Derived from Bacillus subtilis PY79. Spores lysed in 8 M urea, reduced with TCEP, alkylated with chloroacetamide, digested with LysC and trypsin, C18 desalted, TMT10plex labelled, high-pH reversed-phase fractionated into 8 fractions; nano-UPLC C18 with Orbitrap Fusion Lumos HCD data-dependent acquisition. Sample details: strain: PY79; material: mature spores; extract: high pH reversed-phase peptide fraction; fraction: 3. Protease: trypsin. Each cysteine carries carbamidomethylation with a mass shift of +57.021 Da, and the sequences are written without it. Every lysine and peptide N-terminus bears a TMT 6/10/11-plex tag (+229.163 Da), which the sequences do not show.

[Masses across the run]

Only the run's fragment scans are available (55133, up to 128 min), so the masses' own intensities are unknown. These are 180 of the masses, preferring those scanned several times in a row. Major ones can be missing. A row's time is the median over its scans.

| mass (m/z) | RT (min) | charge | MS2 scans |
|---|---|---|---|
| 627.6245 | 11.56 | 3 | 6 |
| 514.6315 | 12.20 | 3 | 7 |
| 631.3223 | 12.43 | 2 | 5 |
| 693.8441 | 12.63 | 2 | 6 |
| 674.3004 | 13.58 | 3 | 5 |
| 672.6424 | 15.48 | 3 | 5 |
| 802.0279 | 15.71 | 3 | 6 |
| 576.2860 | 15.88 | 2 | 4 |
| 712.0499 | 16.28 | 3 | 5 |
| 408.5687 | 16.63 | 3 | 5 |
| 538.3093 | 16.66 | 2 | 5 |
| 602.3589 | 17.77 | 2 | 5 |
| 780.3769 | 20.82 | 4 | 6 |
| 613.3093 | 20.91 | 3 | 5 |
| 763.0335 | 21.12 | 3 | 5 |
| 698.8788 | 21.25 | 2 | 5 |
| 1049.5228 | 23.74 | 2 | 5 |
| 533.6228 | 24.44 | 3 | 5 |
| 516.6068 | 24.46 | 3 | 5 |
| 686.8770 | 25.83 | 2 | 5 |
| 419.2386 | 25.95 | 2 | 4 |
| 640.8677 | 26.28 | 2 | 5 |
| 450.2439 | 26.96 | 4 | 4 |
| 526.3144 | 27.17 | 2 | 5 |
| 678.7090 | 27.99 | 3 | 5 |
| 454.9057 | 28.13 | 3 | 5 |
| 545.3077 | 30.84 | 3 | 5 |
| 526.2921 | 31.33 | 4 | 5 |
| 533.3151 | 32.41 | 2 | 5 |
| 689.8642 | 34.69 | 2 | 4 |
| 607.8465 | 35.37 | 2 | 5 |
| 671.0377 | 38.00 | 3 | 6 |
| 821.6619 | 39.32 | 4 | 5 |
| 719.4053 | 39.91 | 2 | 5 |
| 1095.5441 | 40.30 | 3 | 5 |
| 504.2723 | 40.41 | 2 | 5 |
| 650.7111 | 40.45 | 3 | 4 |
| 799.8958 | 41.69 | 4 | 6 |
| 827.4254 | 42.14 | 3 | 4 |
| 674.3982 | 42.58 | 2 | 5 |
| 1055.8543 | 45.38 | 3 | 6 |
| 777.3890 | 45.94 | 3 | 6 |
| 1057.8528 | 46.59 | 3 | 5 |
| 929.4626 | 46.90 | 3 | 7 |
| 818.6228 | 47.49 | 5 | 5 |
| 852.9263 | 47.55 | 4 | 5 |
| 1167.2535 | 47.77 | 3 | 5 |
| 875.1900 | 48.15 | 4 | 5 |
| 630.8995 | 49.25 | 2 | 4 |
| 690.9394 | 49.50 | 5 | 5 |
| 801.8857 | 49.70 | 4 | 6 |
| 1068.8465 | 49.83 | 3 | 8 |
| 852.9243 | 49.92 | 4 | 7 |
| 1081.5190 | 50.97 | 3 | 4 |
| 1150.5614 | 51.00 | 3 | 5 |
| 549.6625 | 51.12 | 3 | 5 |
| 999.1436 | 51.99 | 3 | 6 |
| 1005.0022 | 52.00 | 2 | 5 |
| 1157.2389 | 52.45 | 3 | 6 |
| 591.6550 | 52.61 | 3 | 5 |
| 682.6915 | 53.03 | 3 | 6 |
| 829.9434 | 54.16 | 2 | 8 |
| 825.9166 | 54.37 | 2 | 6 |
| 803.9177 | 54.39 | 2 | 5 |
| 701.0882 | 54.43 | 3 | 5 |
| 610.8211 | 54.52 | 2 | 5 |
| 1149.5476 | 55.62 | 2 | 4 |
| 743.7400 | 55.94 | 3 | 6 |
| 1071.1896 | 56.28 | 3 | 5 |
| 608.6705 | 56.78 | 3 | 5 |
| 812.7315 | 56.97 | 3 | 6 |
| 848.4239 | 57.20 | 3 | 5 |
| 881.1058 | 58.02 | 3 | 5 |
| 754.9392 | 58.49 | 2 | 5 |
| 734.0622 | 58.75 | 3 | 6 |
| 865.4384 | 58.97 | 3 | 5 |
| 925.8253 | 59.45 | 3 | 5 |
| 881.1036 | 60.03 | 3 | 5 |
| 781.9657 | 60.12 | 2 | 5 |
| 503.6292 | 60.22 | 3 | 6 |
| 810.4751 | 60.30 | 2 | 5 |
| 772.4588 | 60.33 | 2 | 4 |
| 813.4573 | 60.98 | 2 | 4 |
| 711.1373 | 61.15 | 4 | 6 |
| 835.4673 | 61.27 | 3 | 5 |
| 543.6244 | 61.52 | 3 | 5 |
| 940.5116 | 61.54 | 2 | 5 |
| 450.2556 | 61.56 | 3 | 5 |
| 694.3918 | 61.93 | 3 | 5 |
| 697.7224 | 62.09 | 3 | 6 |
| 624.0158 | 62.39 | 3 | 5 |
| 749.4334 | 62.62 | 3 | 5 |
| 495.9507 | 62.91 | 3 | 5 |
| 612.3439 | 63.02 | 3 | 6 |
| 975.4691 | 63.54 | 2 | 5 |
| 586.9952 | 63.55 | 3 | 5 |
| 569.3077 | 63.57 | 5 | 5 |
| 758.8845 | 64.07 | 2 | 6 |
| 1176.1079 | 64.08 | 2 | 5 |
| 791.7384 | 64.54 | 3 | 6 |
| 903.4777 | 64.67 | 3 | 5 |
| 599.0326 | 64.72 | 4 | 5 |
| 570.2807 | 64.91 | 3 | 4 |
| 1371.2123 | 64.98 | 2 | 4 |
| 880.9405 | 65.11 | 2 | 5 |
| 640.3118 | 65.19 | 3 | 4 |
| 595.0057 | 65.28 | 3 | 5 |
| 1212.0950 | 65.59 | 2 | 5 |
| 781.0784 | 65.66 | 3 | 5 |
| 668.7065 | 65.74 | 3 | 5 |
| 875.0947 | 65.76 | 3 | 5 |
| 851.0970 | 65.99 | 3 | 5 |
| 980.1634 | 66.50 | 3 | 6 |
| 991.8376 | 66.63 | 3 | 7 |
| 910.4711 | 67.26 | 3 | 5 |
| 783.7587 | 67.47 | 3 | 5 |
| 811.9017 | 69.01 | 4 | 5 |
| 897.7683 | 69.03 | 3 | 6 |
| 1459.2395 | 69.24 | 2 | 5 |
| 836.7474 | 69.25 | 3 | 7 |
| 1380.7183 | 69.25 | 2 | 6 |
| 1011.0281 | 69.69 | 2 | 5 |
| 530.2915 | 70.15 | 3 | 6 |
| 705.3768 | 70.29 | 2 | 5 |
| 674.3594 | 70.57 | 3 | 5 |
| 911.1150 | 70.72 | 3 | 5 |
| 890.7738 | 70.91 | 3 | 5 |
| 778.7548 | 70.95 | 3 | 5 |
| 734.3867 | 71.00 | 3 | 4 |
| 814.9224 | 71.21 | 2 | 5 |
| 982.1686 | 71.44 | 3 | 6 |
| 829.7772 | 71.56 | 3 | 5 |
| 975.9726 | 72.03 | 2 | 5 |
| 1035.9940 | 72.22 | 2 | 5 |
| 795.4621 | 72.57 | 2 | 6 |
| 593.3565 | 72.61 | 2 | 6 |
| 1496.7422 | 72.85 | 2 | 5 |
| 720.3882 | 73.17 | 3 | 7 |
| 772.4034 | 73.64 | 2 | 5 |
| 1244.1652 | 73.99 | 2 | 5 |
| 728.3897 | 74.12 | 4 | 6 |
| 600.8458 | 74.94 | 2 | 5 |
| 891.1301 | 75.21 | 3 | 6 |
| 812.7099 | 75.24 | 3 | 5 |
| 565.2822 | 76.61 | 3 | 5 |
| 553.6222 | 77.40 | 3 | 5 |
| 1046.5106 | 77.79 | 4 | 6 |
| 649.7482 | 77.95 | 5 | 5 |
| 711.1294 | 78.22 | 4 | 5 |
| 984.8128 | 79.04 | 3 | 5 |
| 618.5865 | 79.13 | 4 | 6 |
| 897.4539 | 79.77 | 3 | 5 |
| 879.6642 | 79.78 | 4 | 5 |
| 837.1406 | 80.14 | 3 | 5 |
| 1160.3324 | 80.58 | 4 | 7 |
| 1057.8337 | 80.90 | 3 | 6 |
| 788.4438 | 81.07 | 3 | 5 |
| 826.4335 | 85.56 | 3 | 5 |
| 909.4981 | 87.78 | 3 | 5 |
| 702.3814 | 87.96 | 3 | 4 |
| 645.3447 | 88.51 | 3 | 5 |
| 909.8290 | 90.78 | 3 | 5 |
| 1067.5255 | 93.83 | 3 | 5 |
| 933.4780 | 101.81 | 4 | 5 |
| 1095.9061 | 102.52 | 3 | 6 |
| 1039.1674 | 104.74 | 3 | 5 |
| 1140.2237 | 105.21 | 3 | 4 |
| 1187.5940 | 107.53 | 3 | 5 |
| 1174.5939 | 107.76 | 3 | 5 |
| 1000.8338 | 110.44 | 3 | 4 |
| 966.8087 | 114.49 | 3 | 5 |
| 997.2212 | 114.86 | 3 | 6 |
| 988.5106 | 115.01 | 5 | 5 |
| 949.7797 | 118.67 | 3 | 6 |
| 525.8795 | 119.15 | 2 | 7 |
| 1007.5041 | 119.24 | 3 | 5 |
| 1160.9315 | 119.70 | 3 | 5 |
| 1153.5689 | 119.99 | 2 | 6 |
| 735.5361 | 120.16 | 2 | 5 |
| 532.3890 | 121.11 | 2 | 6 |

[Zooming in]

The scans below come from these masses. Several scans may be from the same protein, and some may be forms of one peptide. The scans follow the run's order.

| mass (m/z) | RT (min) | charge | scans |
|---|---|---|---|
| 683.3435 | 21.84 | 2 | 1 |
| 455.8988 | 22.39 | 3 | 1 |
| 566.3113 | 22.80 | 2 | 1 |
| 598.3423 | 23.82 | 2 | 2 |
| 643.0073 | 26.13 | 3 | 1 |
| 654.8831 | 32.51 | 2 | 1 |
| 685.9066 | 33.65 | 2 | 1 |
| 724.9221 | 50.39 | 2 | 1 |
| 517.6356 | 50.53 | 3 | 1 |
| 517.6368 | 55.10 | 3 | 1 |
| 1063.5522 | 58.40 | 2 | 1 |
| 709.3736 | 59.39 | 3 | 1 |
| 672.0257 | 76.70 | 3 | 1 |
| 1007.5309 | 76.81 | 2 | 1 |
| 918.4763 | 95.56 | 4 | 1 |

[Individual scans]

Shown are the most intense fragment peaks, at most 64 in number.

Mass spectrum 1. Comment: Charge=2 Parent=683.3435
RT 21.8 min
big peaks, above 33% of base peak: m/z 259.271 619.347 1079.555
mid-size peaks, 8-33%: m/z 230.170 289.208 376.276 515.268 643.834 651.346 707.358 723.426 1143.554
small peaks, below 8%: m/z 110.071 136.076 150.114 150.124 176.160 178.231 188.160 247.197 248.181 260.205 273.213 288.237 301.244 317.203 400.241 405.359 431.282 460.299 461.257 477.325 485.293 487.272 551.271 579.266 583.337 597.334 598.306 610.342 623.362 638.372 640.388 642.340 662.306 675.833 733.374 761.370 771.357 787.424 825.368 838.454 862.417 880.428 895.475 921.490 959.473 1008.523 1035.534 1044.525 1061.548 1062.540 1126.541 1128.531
Peaks accounted for: {"376.276": "y1 +K", "477.325": "y2 +T", "640.388": "y3 +Y", "787.424": "y4 +M[+15.9949]", "317.203": "b1 +S", "579.266": "b3 +M[+15.9949]D", "460.299": "y2-NH3", "623.362": "y3-NH3", "723.426": "y4-CH4SO", "838.454": "y5-CH4SO", "400.241": "b2-CH4SO", "515.268": "b3-CH4SO", "662.306": "b4-CH4SO", "825.368": "b5-CH4SO", "289.208": "a1", "551.271": "a3", "651.346": "precursor-CH4SO(2+)", "136.076": "imm Y", "230.170": "whole tag"}
ID: SM[+15.9949]DM[+15.9949]YTK (prob. 0.90)
Source protein: 3-dehydroquinate synthase (aroB, P31102)

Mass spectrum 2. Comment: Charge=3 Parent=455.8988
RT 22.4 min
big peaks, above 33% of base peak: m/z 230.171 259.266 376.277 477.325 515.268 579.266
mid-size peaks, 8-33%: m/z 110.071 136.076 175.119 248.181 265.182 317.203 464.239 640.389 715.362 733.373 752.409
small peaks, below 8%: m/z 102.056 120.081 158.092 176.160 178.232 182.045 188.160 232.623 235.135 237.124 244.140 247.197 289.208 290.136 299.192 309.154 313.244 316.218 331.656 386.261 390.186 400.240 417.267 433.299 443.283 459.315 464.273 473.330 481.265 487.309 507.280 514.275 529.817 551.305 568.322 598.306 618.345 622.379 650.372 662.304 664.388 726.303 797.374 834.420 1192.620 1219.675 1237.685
Same neutral mass as scan 1, in a different charge state. Shared peaks include that scan's b1, b3, y1, y2 and y3.
Peaks accounted for: {"376.277": "y1 +K", "477.325": "y2 +T", "640.389": "y3 +Y", "317.203": "b1 +S", "464.239": "b2 +M[+15.9949]", "579.266": "b3 +D", "726.303": "b4 +M[+15.9949]", "459.315": "y2-H2O", "622.379": "y3-H2O", "400.240": "b2-CH4SO", "515.268": "b3-CH4SO", "662.304": "b4-CH4SO", "289.208": "a1", "136.076": "imm Y", "230.171": "whole tag"}
ID: SM[+15.9949]DM[+15.9949]YTK (prob. 0.99)
Source protein: 3-dehydroquinate synthase (aroB, P31102)

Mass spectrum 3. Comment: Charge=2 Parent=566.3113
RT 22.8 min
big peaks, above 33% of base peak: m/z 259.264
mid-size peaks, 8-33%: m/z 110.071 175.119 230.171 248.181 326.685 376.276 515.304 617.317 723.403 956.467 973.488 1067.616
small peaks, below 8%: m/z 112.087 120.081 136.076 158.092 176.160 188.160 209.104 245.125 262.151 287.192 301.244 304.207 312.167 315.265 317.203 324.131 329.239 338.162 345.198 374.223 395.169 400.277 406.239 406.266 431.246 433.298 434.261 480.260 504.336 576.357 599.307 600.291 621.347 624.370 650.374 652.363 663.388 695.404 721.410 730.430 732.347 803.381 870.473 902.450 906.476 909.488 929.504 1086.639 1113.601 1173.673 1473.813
Peaks accounted for: {"175.119": "y1 +R", "262.151": "y2 +S", "480.260": "y4 +AF", "617.317": "y5 +H", "732.347": "y6 +D", "803.381": "y7 +A", "329.239": "b1 +V", "400.277": "b2 +A", "515.304": "b3 +D", "652.363": "b4 +H", "326.685": "b4(2+)", "723.403": "b5 +A", "870.473": "b6 +F", "158.092": "y1-NH3", "245.125": "y2-NH3", "599.307": "y5-H2O", "600.291": "y5-NH3", "301.244": "a1", "624.370": "a4", "695.404": "a5", "324.131": "int ADH", "395.169": "int ADHA", "110.071": "imm H", "112.087": "imm R-NH3", "120.081": "imm F", "230.171": "whole tag"}
ID: VADHAFSR (prob. 0.99)
Source protein: a variant or close relative of 3-dehydroquinate synthase (aroB, P31102)

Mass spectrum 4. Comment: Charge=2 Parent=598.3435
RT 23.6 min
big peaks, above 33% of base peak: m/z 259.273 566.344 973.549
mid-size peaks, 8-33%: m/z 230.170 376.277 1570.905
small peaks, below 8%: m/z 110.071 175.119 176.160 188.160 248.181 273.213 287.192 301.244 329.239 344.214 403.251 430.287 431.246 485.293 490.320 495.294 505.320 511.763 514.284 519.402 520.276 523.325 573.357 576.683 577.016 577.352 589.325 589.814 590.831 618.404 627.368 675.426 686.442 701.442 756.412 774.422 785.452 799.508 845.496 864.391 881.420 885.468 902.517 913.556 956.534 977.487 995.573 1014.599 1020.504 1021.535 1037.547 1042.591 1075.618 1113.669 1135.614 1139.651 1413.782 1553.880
Peaks accounted for: {"376.277": "y1 +K", "505.320": "y2 +E", "618.404": "y3 +I", "287.192": "b1 +G", "344.214": "b2 +G", "431.246": "b3 +S", "701.442": "y4-CH4SO", "845.496": "y6-CH4SO", "514.284": "b4-CH4SO", "627.368": "b5-CH4SO", "756.412": "b6-CH4SO", "403.251": "a3", "566.344": "precursor-CH4SO(2+)", "230.170": "whole tag"}
ID: GGSM[+15.9949]IEK (prob. 0.90)
Source protein: Uncharacterized protein YceH (yceH, O34833)

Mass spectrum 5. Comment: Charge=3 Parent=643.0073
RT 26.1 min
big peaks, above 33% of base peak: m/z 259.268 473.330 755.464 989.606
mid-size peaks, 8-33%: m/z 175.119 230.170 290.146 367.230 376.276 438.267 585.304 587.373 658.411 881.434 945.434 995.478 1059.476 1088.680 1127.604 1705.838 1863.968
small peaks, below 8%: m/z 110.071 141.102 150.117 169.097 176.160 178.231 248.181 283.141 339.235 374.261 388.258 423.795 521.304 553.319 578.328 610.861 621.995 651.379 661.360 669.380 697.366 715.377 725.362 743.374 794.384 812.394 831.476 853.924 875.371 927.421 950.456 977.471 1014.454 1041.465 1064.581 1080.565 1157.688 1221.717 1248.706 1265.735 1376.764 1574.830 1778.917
Peaks accounted for: {"376.276": "y1 +K", "473.330": "y2 +P", "587.373": "y3 +N", "658.411": "y4 +A", "755.464": "y5 +P", "367.230": "b1 +H", "438.267": "b2 +A", "585.304": "b3 +M[+15.9949]", "743.374": "b5 +GT", "945.434": "b7 +SD", "1059.476": "b8 +N", "521.304": "b3-CH4SO", "578.328": "b4-CH4SO", "725.362": "b5-H2O", "812.394": "b6-H2O", "881.434": "b7-CH4SO", "927.421": "b7-H2O", "995.478": "b8-CH4SO", "1041.465": "b8-H2O", "339.235": "a1", "715.377": "a5", "283.141": "int PAN", "110.071": "imm H", "230.170": "whole tag"}
ID: HAM[+15.9949]GTSDNIPANPK (prob. 0.99)
Source protein: Probable siderophore-binding lipoprotein YfiY (yfiY, O31567)

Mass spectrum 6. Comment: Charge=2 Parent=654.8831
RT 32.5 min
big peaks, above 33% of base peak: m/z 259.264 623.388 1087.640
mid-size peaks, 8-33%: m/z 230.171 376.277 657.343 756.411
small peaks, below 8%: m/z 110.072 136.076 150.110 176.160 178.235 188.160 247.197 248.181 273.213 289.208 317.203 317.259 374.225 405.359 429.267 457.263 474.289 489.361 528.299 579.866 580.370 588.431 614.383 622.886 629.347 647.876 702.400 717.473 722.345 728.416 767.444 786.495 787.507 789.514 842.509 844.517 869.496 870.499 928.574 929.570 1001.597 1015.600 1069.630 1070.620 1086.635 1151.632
Peaks accounted for: {"376.277": "y1 +K", "489.361": "y2 +I", "588.431": "y3 +V", "717.473": "y4 +E", "317.203": "b1 +S", "374.225": "b2 +G", "928.574": "y7-CH4SO", "457.263": "b3-CH4SO", "528.299": "b4-CH4SO", "657.343": "b5-CH4SO", "756.411": "b6-CH4SO", "869.496": "b7-CH4SO", "289.208": "a1", "622.886": "precursor-CH4SO(2+)", "230.171": "whole tag"}
ID: SGM[+15.9949]AEVIK (prob. 0.90)
Source protein: 3-dehydroquinate synthase (aroB, P31102)

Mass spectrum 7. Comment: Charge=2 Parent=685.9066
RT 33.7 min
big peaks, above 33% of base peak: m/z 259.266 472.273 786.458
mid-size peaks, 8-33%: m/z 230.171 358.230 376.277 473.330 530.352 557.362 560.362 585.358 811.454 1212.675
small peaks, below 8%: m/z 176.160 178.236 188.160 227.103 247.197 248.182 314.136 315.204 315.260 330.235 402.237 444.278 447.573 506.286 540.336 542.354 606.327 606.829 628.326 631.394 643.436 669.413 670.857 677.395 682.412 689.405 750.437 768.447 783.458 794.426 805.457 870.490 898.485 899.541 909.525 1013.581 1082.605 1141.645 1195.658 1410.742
Peaks accounted for: {"376.277": "y1 +K", "473.330": "y2 +P", "560.362": "y3 +S", "689.405": "y4 +E", "786.458": "y5 +P", "899.541": "y6 +L", "1013.581": "y7 +N", "358.230": "b1 +Q", "472.273": "b2 +N", "585.358": "b3 +L", "682.412": "b4 +P", "811.454": "b5 +E", "898.485": "b6 +S", "542.354": "y3-H2O", "768.447": "y5-H2O", "794.426": "b5-NH3", "330.235": "a1", "444.278": "a2", "557.362": "a3", "783.458": "a5", "870.490": "a6", "677.395": "precursor-NH3(2+)", "227.103": "int PE", "314.136": "int PES", "230.171": "whole tag"}
ID: QNLPESPK (prob. 0.99)
Source protein: Purine nucleoside phosphorylase 1 (punA, P46354)

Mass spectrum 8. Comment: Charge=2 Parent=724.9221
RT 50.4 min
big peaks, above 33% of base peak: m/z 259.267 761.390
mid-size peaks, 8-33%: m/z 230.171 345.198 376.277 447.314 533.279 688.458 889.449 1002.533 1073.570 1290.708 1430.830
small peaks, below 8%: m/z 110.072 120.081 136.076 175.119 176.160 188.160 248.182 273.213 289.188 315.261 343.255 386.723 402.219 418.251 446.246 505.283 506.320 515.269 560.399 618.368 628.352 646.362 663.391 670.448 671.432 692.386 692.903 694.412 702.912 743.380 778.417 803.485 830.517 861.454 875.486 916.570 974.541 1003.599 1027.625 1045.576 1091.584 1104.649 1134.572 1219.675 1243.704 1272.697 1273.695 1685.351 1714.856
Peaks accounted for: {"376.277": "y1 +K", "447.314": "y2 +A", "560.399": "y3 +L", "688.458": "y4 +Q", "803.485": "y5 +D", "916.570": "y6 +L", "1003.599": "y7 +S", "1104.649": "y8 +T", "345.198": "b1 +D", "446.246": "b2 +T", "533.279": "b3 +S", "646.362": "b4 +L", "761.390": "b5 +D", "889.449": "b6 +Q", "1002.533": "b7 +L", "1073.570": "b8 +A", "670.448": "y4-H2O", "671.432": "y4-NH3", "515.269": "b3-H2O", "628.352": "b4-H2O", "743.380": "b5-H2O", "418.251": "a2", "505.283": "a3", "618.368": "a4", "861.454": "a6", "974.541": "a7", "1045.576": "a8", "230.171": "whole tag"}
ID: DTSLDQLAK (prob. 0.99)
Source protein: Acetyl-CoA acetyltransferase (mmgA, P45855)

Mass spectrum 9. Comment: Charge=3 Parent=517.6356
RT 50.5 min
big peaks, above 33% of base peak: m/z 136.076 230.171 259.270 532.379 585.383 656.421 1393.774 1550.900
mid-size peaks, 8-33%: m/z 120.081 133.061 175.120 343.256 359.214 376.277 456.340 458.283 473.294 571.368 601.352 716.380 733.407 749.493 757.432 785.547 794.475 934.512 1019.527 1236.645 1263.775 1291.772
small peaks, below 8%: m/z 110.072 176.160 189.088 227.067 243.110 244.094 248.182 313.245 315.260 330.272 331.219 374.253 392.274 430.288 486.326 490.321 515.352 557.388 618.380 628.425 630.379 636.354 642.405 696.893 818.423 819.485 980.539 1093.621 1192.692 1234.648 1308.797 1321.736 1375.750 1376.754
Peaks accounted for: {"175.120": "y1 +R", "532.379": "y2 +K", "794.475": "y4 +FD", "980.539": "y6 +AD", "1093.621": "y7 +I", "1192.692": "y8 +V", "359.214": "b1 +E", "458.283": "b2 +V", "571.368": "b3 +I", "642.405": "b4 +A", "757.432": "b5 +D", "1019.527": "b7 +FD", "515.352": "y2-NH3", "630.379": "y3-NH3", "331.219": "a1", "430.288": "a2", "1550.900": "precursor", "120.081": "imm F", "230.171": "whole tag"}
ID: EVIADFDKR (prob. 0.99)
Source protein: Probable siderophore-binding lipoprotein YfiY (yfiY, O31567)
Likely co-fragmented peptide: IIEAYDKQN (3+, m/z 517.96): y1 133.061, b2 456.340, b3 585.383, y3 618.380, b4 656.421, y4 733.407, b5 819.485, b6 934.512, b7 1291.772

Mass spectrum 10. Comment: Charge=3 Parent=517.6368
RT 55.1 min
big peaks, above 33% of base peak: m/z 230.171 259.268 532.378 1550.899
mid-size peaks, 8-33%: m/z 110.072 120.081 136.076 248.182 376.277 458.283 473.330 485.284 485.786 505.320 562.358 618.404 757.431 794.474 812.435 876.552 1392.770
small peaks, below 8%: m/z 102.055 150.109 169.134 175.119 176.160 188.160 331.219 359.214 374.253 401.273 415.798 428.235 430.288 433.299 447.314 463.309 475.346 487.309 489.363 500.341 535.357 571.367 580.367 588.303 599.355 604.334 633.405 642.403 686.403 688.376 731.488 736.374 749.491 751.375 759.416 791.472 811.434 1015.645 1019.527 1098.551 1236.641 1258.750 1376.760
Same precursor as scan 9, but 5 min later. The peaks in common include that scan's b2, b3, b4, b5, b7, y1, y2 and y4.
Peaks accounted for: {"175.119": "y1 +R", "532.378": "y2 +K", "794.474": "y4 +FD", "359.214": "b1 +E", "458.283": "b2 +V", "571.367": "b3 +I", "642.403": "b4 +A", "757.431": "b5 +D", "1019.527": "b7 +FD", "331.219": "a1", "430.288": "a2", "1550.899": "precursor", "102.055": "imm E", "120.081": "imm F", "230.171": "whole tag"}
ID: EVIADFDKR (prob. 0.99)
Source protein: Probable siderophore-binding lipoprotein YfiY (yfiY, O31567)

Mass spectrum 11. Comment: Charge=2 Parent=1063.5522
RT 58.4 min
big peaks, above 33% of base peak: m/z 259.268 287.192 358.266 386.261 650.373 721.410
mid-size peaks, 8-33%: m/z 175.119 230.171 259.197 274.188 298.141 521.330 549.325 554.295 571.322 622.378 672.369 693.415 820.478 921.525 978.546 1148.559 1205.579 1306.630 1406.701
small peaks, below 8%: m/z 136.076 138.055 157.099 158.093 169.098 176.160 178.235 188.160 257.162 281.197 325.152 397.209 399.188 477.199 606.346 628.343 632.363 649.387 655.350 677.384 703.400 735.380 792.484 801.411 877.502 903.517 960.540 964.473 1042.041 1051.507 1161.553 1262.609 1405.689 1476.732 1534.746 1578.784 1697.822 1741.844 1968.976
Peaks accounted for: {"175.119": "y1 +R", "274.188": "y2 +V", "571.322": "y5 +PAE", "672.369": "y6 +T", "801.411": "y7 +E", "964.473": "y8 +Y", "1051.507": "y9 +S", "1148.559": "y10 +P", "1205.579": "y11 +G", "1306.630": "y12 +T", "1405.689": "y13 +V", "1476.732": "y14 +A", "287.192": "b1 +G", "386.261": "b2 +V", "549.325": "b3 +Y", "650.373": "b4 +T", "721.410": "b5 +A", "820.478": "b6 +V", "921.525": "b7 +T", "978.546": "b8 +G", "158.093": "y1-NH3", "257.162": "y2-NH3", "554.295": "y5-NH3", "632.363": "b4-H2O", "703.400": "b5-H2O", "903.517": "b7-H2O", "960.540": "b8-H2O", "259.197": "a1", "358.266": "a2", "521.330": "a3", "622.378": "a4", "693.415": "a5", "792.484": "a6", "169.098": "int PA", "298.141": "int PAE", "397.209": "int PAEV", "399.188": "int ETPA", "477.199": "int PSYE", "136.076": "imm Y", "230.171": "whole tag"}
ID: GVYTAVTGPSYETPAEVR (prob. 0.99)
Source protein: Purine nucleoside phosphorylase 1 (punA, P46354)

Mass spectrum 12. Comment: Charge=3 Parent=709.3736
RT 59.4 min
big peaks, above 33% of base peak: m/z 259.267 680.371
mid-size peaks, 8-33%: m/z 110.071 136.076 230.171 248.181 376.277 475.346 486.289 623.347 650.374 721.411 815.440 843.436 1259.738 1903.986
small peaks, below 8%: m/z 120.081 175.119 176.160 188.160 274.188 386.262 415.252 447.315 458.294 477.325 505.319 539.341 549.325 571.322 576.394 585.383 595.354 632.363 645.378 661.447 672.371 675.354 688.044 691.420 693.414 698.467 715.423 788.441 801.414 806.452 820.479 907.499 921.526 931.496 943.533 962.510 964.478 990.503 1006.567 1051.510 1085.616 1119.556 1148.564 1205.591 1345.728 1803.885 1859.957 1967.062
The same neutral mass as scan 11, at another charge. Recurring here: that scan's y2, y5, y6, y7, y8, y9, y10 and y11.
Peaks accounted for: {"175.119": "y1 +R", "274.188": "y2 +V", "571.322": "y5 +PAE", "672.371": "y6 +T", "801.414": "y7 +E", "964.478": "y8 +Y", "1051.510": "y9 +S", "1148.564": "y10 +P", "1205.591": "y11 +G", "386.262": "b2 +GV", "549.325": "b3 +Y", "650.374": "b4 +T", "721.411": "b5 +A", "820.479": "b6 +V", "921.526": "b7 +T", "632.363": "b4-H2O", "693.414": "a5", "136.076": "imm Y", "230.171": "whole tag"}
ID: GVYTAVTGPSYETPAEVR (prob. 0.99)
Source protein: Purine nucleoside phosphorylase 1 (punA, P46354)

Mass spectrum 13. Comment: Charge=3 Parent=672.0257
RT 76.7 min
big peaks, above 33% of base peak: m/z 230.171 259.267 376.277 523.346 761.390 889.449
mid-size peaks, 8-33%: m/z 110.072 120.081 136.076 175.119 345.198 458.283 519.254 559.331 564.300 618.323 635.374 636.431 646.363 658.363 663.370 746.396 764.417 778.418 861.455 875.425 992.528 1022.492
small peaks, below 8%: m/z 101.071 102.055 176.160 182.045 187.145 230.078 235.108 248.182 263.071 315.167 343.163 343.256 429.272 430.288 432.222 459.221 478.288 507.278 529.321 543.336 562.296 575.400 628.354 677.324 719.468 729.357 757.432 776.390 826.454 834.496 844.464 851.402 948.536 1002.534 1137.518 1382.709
Peaks accounted for: {"376.277": "y1 +K", "523.346": "y2 +F", "636.431": "y3 +I", "345.198": "b1 +D", "458.283": "b2 +I", "559.331": "b3 +T", "646.363": "b4 +S", "761.390": "b5 +D", "889.449": "b6 +Q", "1002.534": "b7 +L", "719.468": "y4-CH4SO", "834.496": "y5-CH4SO", "948.536": "y6-CH4SO", "628.354": "b4-H2O", "430.288": "a2", "861.455": "a6", "343.163": "int LND", "101.071": "imm Q", "120.081": "imm F", "230.171": "whole tag"}
ID: DITSDQLNDM[+15.9949]IFK (prob. 0.99)
Source protein: a variant or close relative of 3-dehydroquinate synthase (aroB, P31102)
Likely co-fragmented peptide: GYGGVTIDFEQVSAADR (3+, m/z 672.01): y1 175.119, y4 432.222, b3 507.278, y5 519.254, b4 564.300, y6 618.323, b5 663.370, b6 764.417, y8 875.425, b8 992.528, y9 1022.492, y10 1137.518

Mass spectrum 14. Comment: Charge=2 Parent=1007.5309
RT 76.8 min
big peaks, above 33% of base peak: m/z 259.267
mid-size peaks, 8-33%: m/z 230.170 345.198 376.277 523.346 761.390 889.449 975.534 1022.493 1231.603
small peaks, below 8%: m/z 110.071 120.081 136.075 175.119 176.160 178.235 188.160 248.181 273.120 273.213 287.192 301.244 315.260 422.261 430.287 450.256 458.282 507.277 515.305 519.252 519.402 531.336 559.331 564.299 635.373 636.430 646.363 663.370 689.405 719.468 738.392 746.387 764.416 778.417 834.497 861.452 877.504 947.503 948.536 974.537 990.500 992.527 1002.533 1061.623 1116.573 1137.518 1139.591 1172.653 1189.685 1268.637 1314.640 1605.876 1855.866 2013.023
Same neutral mass as scan 13, at another charge and at about the same time. The peaks in common include that scan's b3, b4, b5, b6, b7, y1, y2 and y3.
Peaks accounted for: {"376.277": "y1 +K", "523.346": "y2 +F", "636.430": "y3 +I", "345.198": "b1 +D", "458.282": "b2 +I", "559.331": "b3 +T", "646.363": "b4 +S", "761.390": "b5 +D", "889.449": "b6 +Q", "1002.533": "b7 +L", "1116.573": "b8 +N", "1231.603": "b9 +D", "719.468": "y4-CH4SO", "834.497": "y5-CH4SO", "948.536": "y6-CH4SO", "1061.623": "y7-CH4SO", "1189.685": "y8-CH4SO", "1605.876": "y12-CH4SO", "1314.640": "b10-CH4SO", "430.287": "a2", "531.336": "a3", "861.452": "a6", "974.537": "a7", "975.534": "precursor-CH4SO(2+)", "120.081": "imm F", "230.170": "whole tag"}
ID: DITSDQLNDM[+15.9949]IFK (prob. 0.99)
Source protein: a variant or close relative of 3-dehydroquinate synthase (aroB, P31102)
Likely co-fragmented peptide: GYGGVTIDFEQVSAADR (2+, m/z 1007.51): y1 175.119, b2 450.256, b3 507.277, y5 519.252, b4 564.299, b5 663.370, b6 764.416, b7 877.504, b8 992.527, y9 1022.493, y10 1137.518, b9 1139.591, b10 1268.637

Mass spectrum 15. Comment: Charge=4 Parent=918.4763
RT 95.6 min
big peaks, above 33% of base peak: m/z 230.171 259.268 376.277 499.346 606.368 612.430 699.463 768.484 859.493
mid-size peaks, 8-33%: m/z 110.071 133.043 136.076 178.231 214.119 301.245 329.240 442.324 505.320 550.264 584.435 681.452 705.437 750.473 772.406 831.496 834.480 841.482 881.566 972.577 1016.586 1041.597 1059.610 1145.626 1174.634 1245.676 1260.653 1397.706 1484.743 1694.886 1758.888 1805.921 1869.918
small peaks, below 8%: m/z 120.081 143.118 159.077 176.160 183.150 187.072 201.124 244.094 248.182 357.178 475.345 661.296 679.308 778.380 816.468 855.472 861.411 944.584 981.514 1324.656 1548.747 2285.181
Peaks accounted for: {"376.277": "y1 +K", "505.320": "y2 +E", "606.368": "y3 +T", "705.437": "y4 +V", "834.480": "y5 +E", "981.514": "y6 +M[+15.9949]", "1324.656": "y9 +DEV", "1548.747": "y11 +SH", "1758.888": "y13 +PL", "2285.181": "y18", "329.240": "b1 +V", "442.324": "b2 +L", "499.346": "b3 +G", "612.430": "b4 +I", "699.463": "b5 +S", "859.493": "b6 +C", "972.577": "b7 +I", "1059.610": "b8 +S", "816.468": "y5-H2O", "1016.586": "y7-CH4SO", "1145.626": "y8-CH4SO", "1260.653": "y9-CH4SO", "1484.743": "y11-CH4SO", "1694.886": "y13-CH4SO", "1869.918": "y14-NH3", "1397.706": "y24-H2O(2+)", "681.452": "b5-H2O", "841.482": "b6-H2O", "1041.597": "b8-H2O", "301.245": "a1", "584.435": "a4", "831.496": "a6", "944.584": "a7", "201.124": "int IS", "214.119": "int AAA", "244.094": "int DQ", "357.178": "int LDQ", "550.264": "int PLSHD", "679.308": "int PLSHDE", "110.071": "imm H", "133.043": "imm C(cam)", "230.171": "whole tag"}
ID: VLGISCISNAAAGILDQPLSHDEVM[+15.9949]EVTEK (prob. 0.90)
Source protein: Purine nucleoside phosphorylase 1 (punA, P46354)

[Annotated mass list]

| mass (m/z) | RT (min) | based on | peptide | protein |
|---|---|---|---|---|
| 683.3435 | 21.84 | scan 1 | SM[+15.9949]DM[+15.9949]YTK | aroB |
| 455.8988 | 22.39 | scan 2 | SM[+15.9949]DM[+15.9949]YTK | aroB |
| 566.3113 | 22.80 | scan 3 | VADHAFSR | a variant or close relative of aroB |
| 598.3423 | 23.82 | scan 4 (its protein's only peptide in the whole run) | GGSM[+15.9949]IEK | yceH (rests on one peptide) |
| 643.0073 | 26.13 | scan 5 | HAM[+15.9949]GTSDNIPANPK | yfiY |
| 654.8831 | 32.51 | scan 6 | SGM[+15.9949]AEVIK | aroB |
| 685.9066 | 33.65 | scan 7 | QNLPESPK | punA |
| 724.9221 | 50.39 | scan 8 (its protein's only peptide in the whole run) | DTSLDQLAK | mmgA (rests on one peptide) |
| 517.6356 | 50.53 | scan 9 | EVIADFDKR | yfiY |
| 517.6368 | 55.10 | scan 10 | EVIADFDKR | yfiY |
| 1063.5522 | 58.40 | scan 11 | GVYTAVTGPSYETPAEVR | punA |
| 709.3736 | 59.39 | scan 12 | GVYTAVTGPSYETPAEVR | punA |
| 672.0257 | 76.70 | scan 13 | DITSDQLNDM[+15.9949]IFK | a variant or close relative of aroB |
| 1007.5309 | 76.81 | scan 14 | DITSDQLNDM[+15.9949]IFK | a variant or close relative of aroB |
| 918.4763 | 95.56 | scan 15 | VLGISCISNAAAGILDQPLSHDEVM[+15.9949]EVTEK | punA |

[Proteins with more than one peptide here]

- Scans 1, 2, 3, 6, 13 and 14: 4 peptides of 3-dehydroquinate synthase (aroB, P31102) or of its close relatives.
- Scans 5, 9 and 10: 2 peptides of Probable siderophore-binding lipoprotein YfiY (yfiY, O31567). These scans cover residues 42-55 and 169-177 of its 325 residues.
- Scans 7, 11, 12 and 15: 3 peptides of Purine nucleoside phosphorylase 1 (punA, P46354). These scans cover residues 14-21, 180-197 and 225-254 of its 271 residues.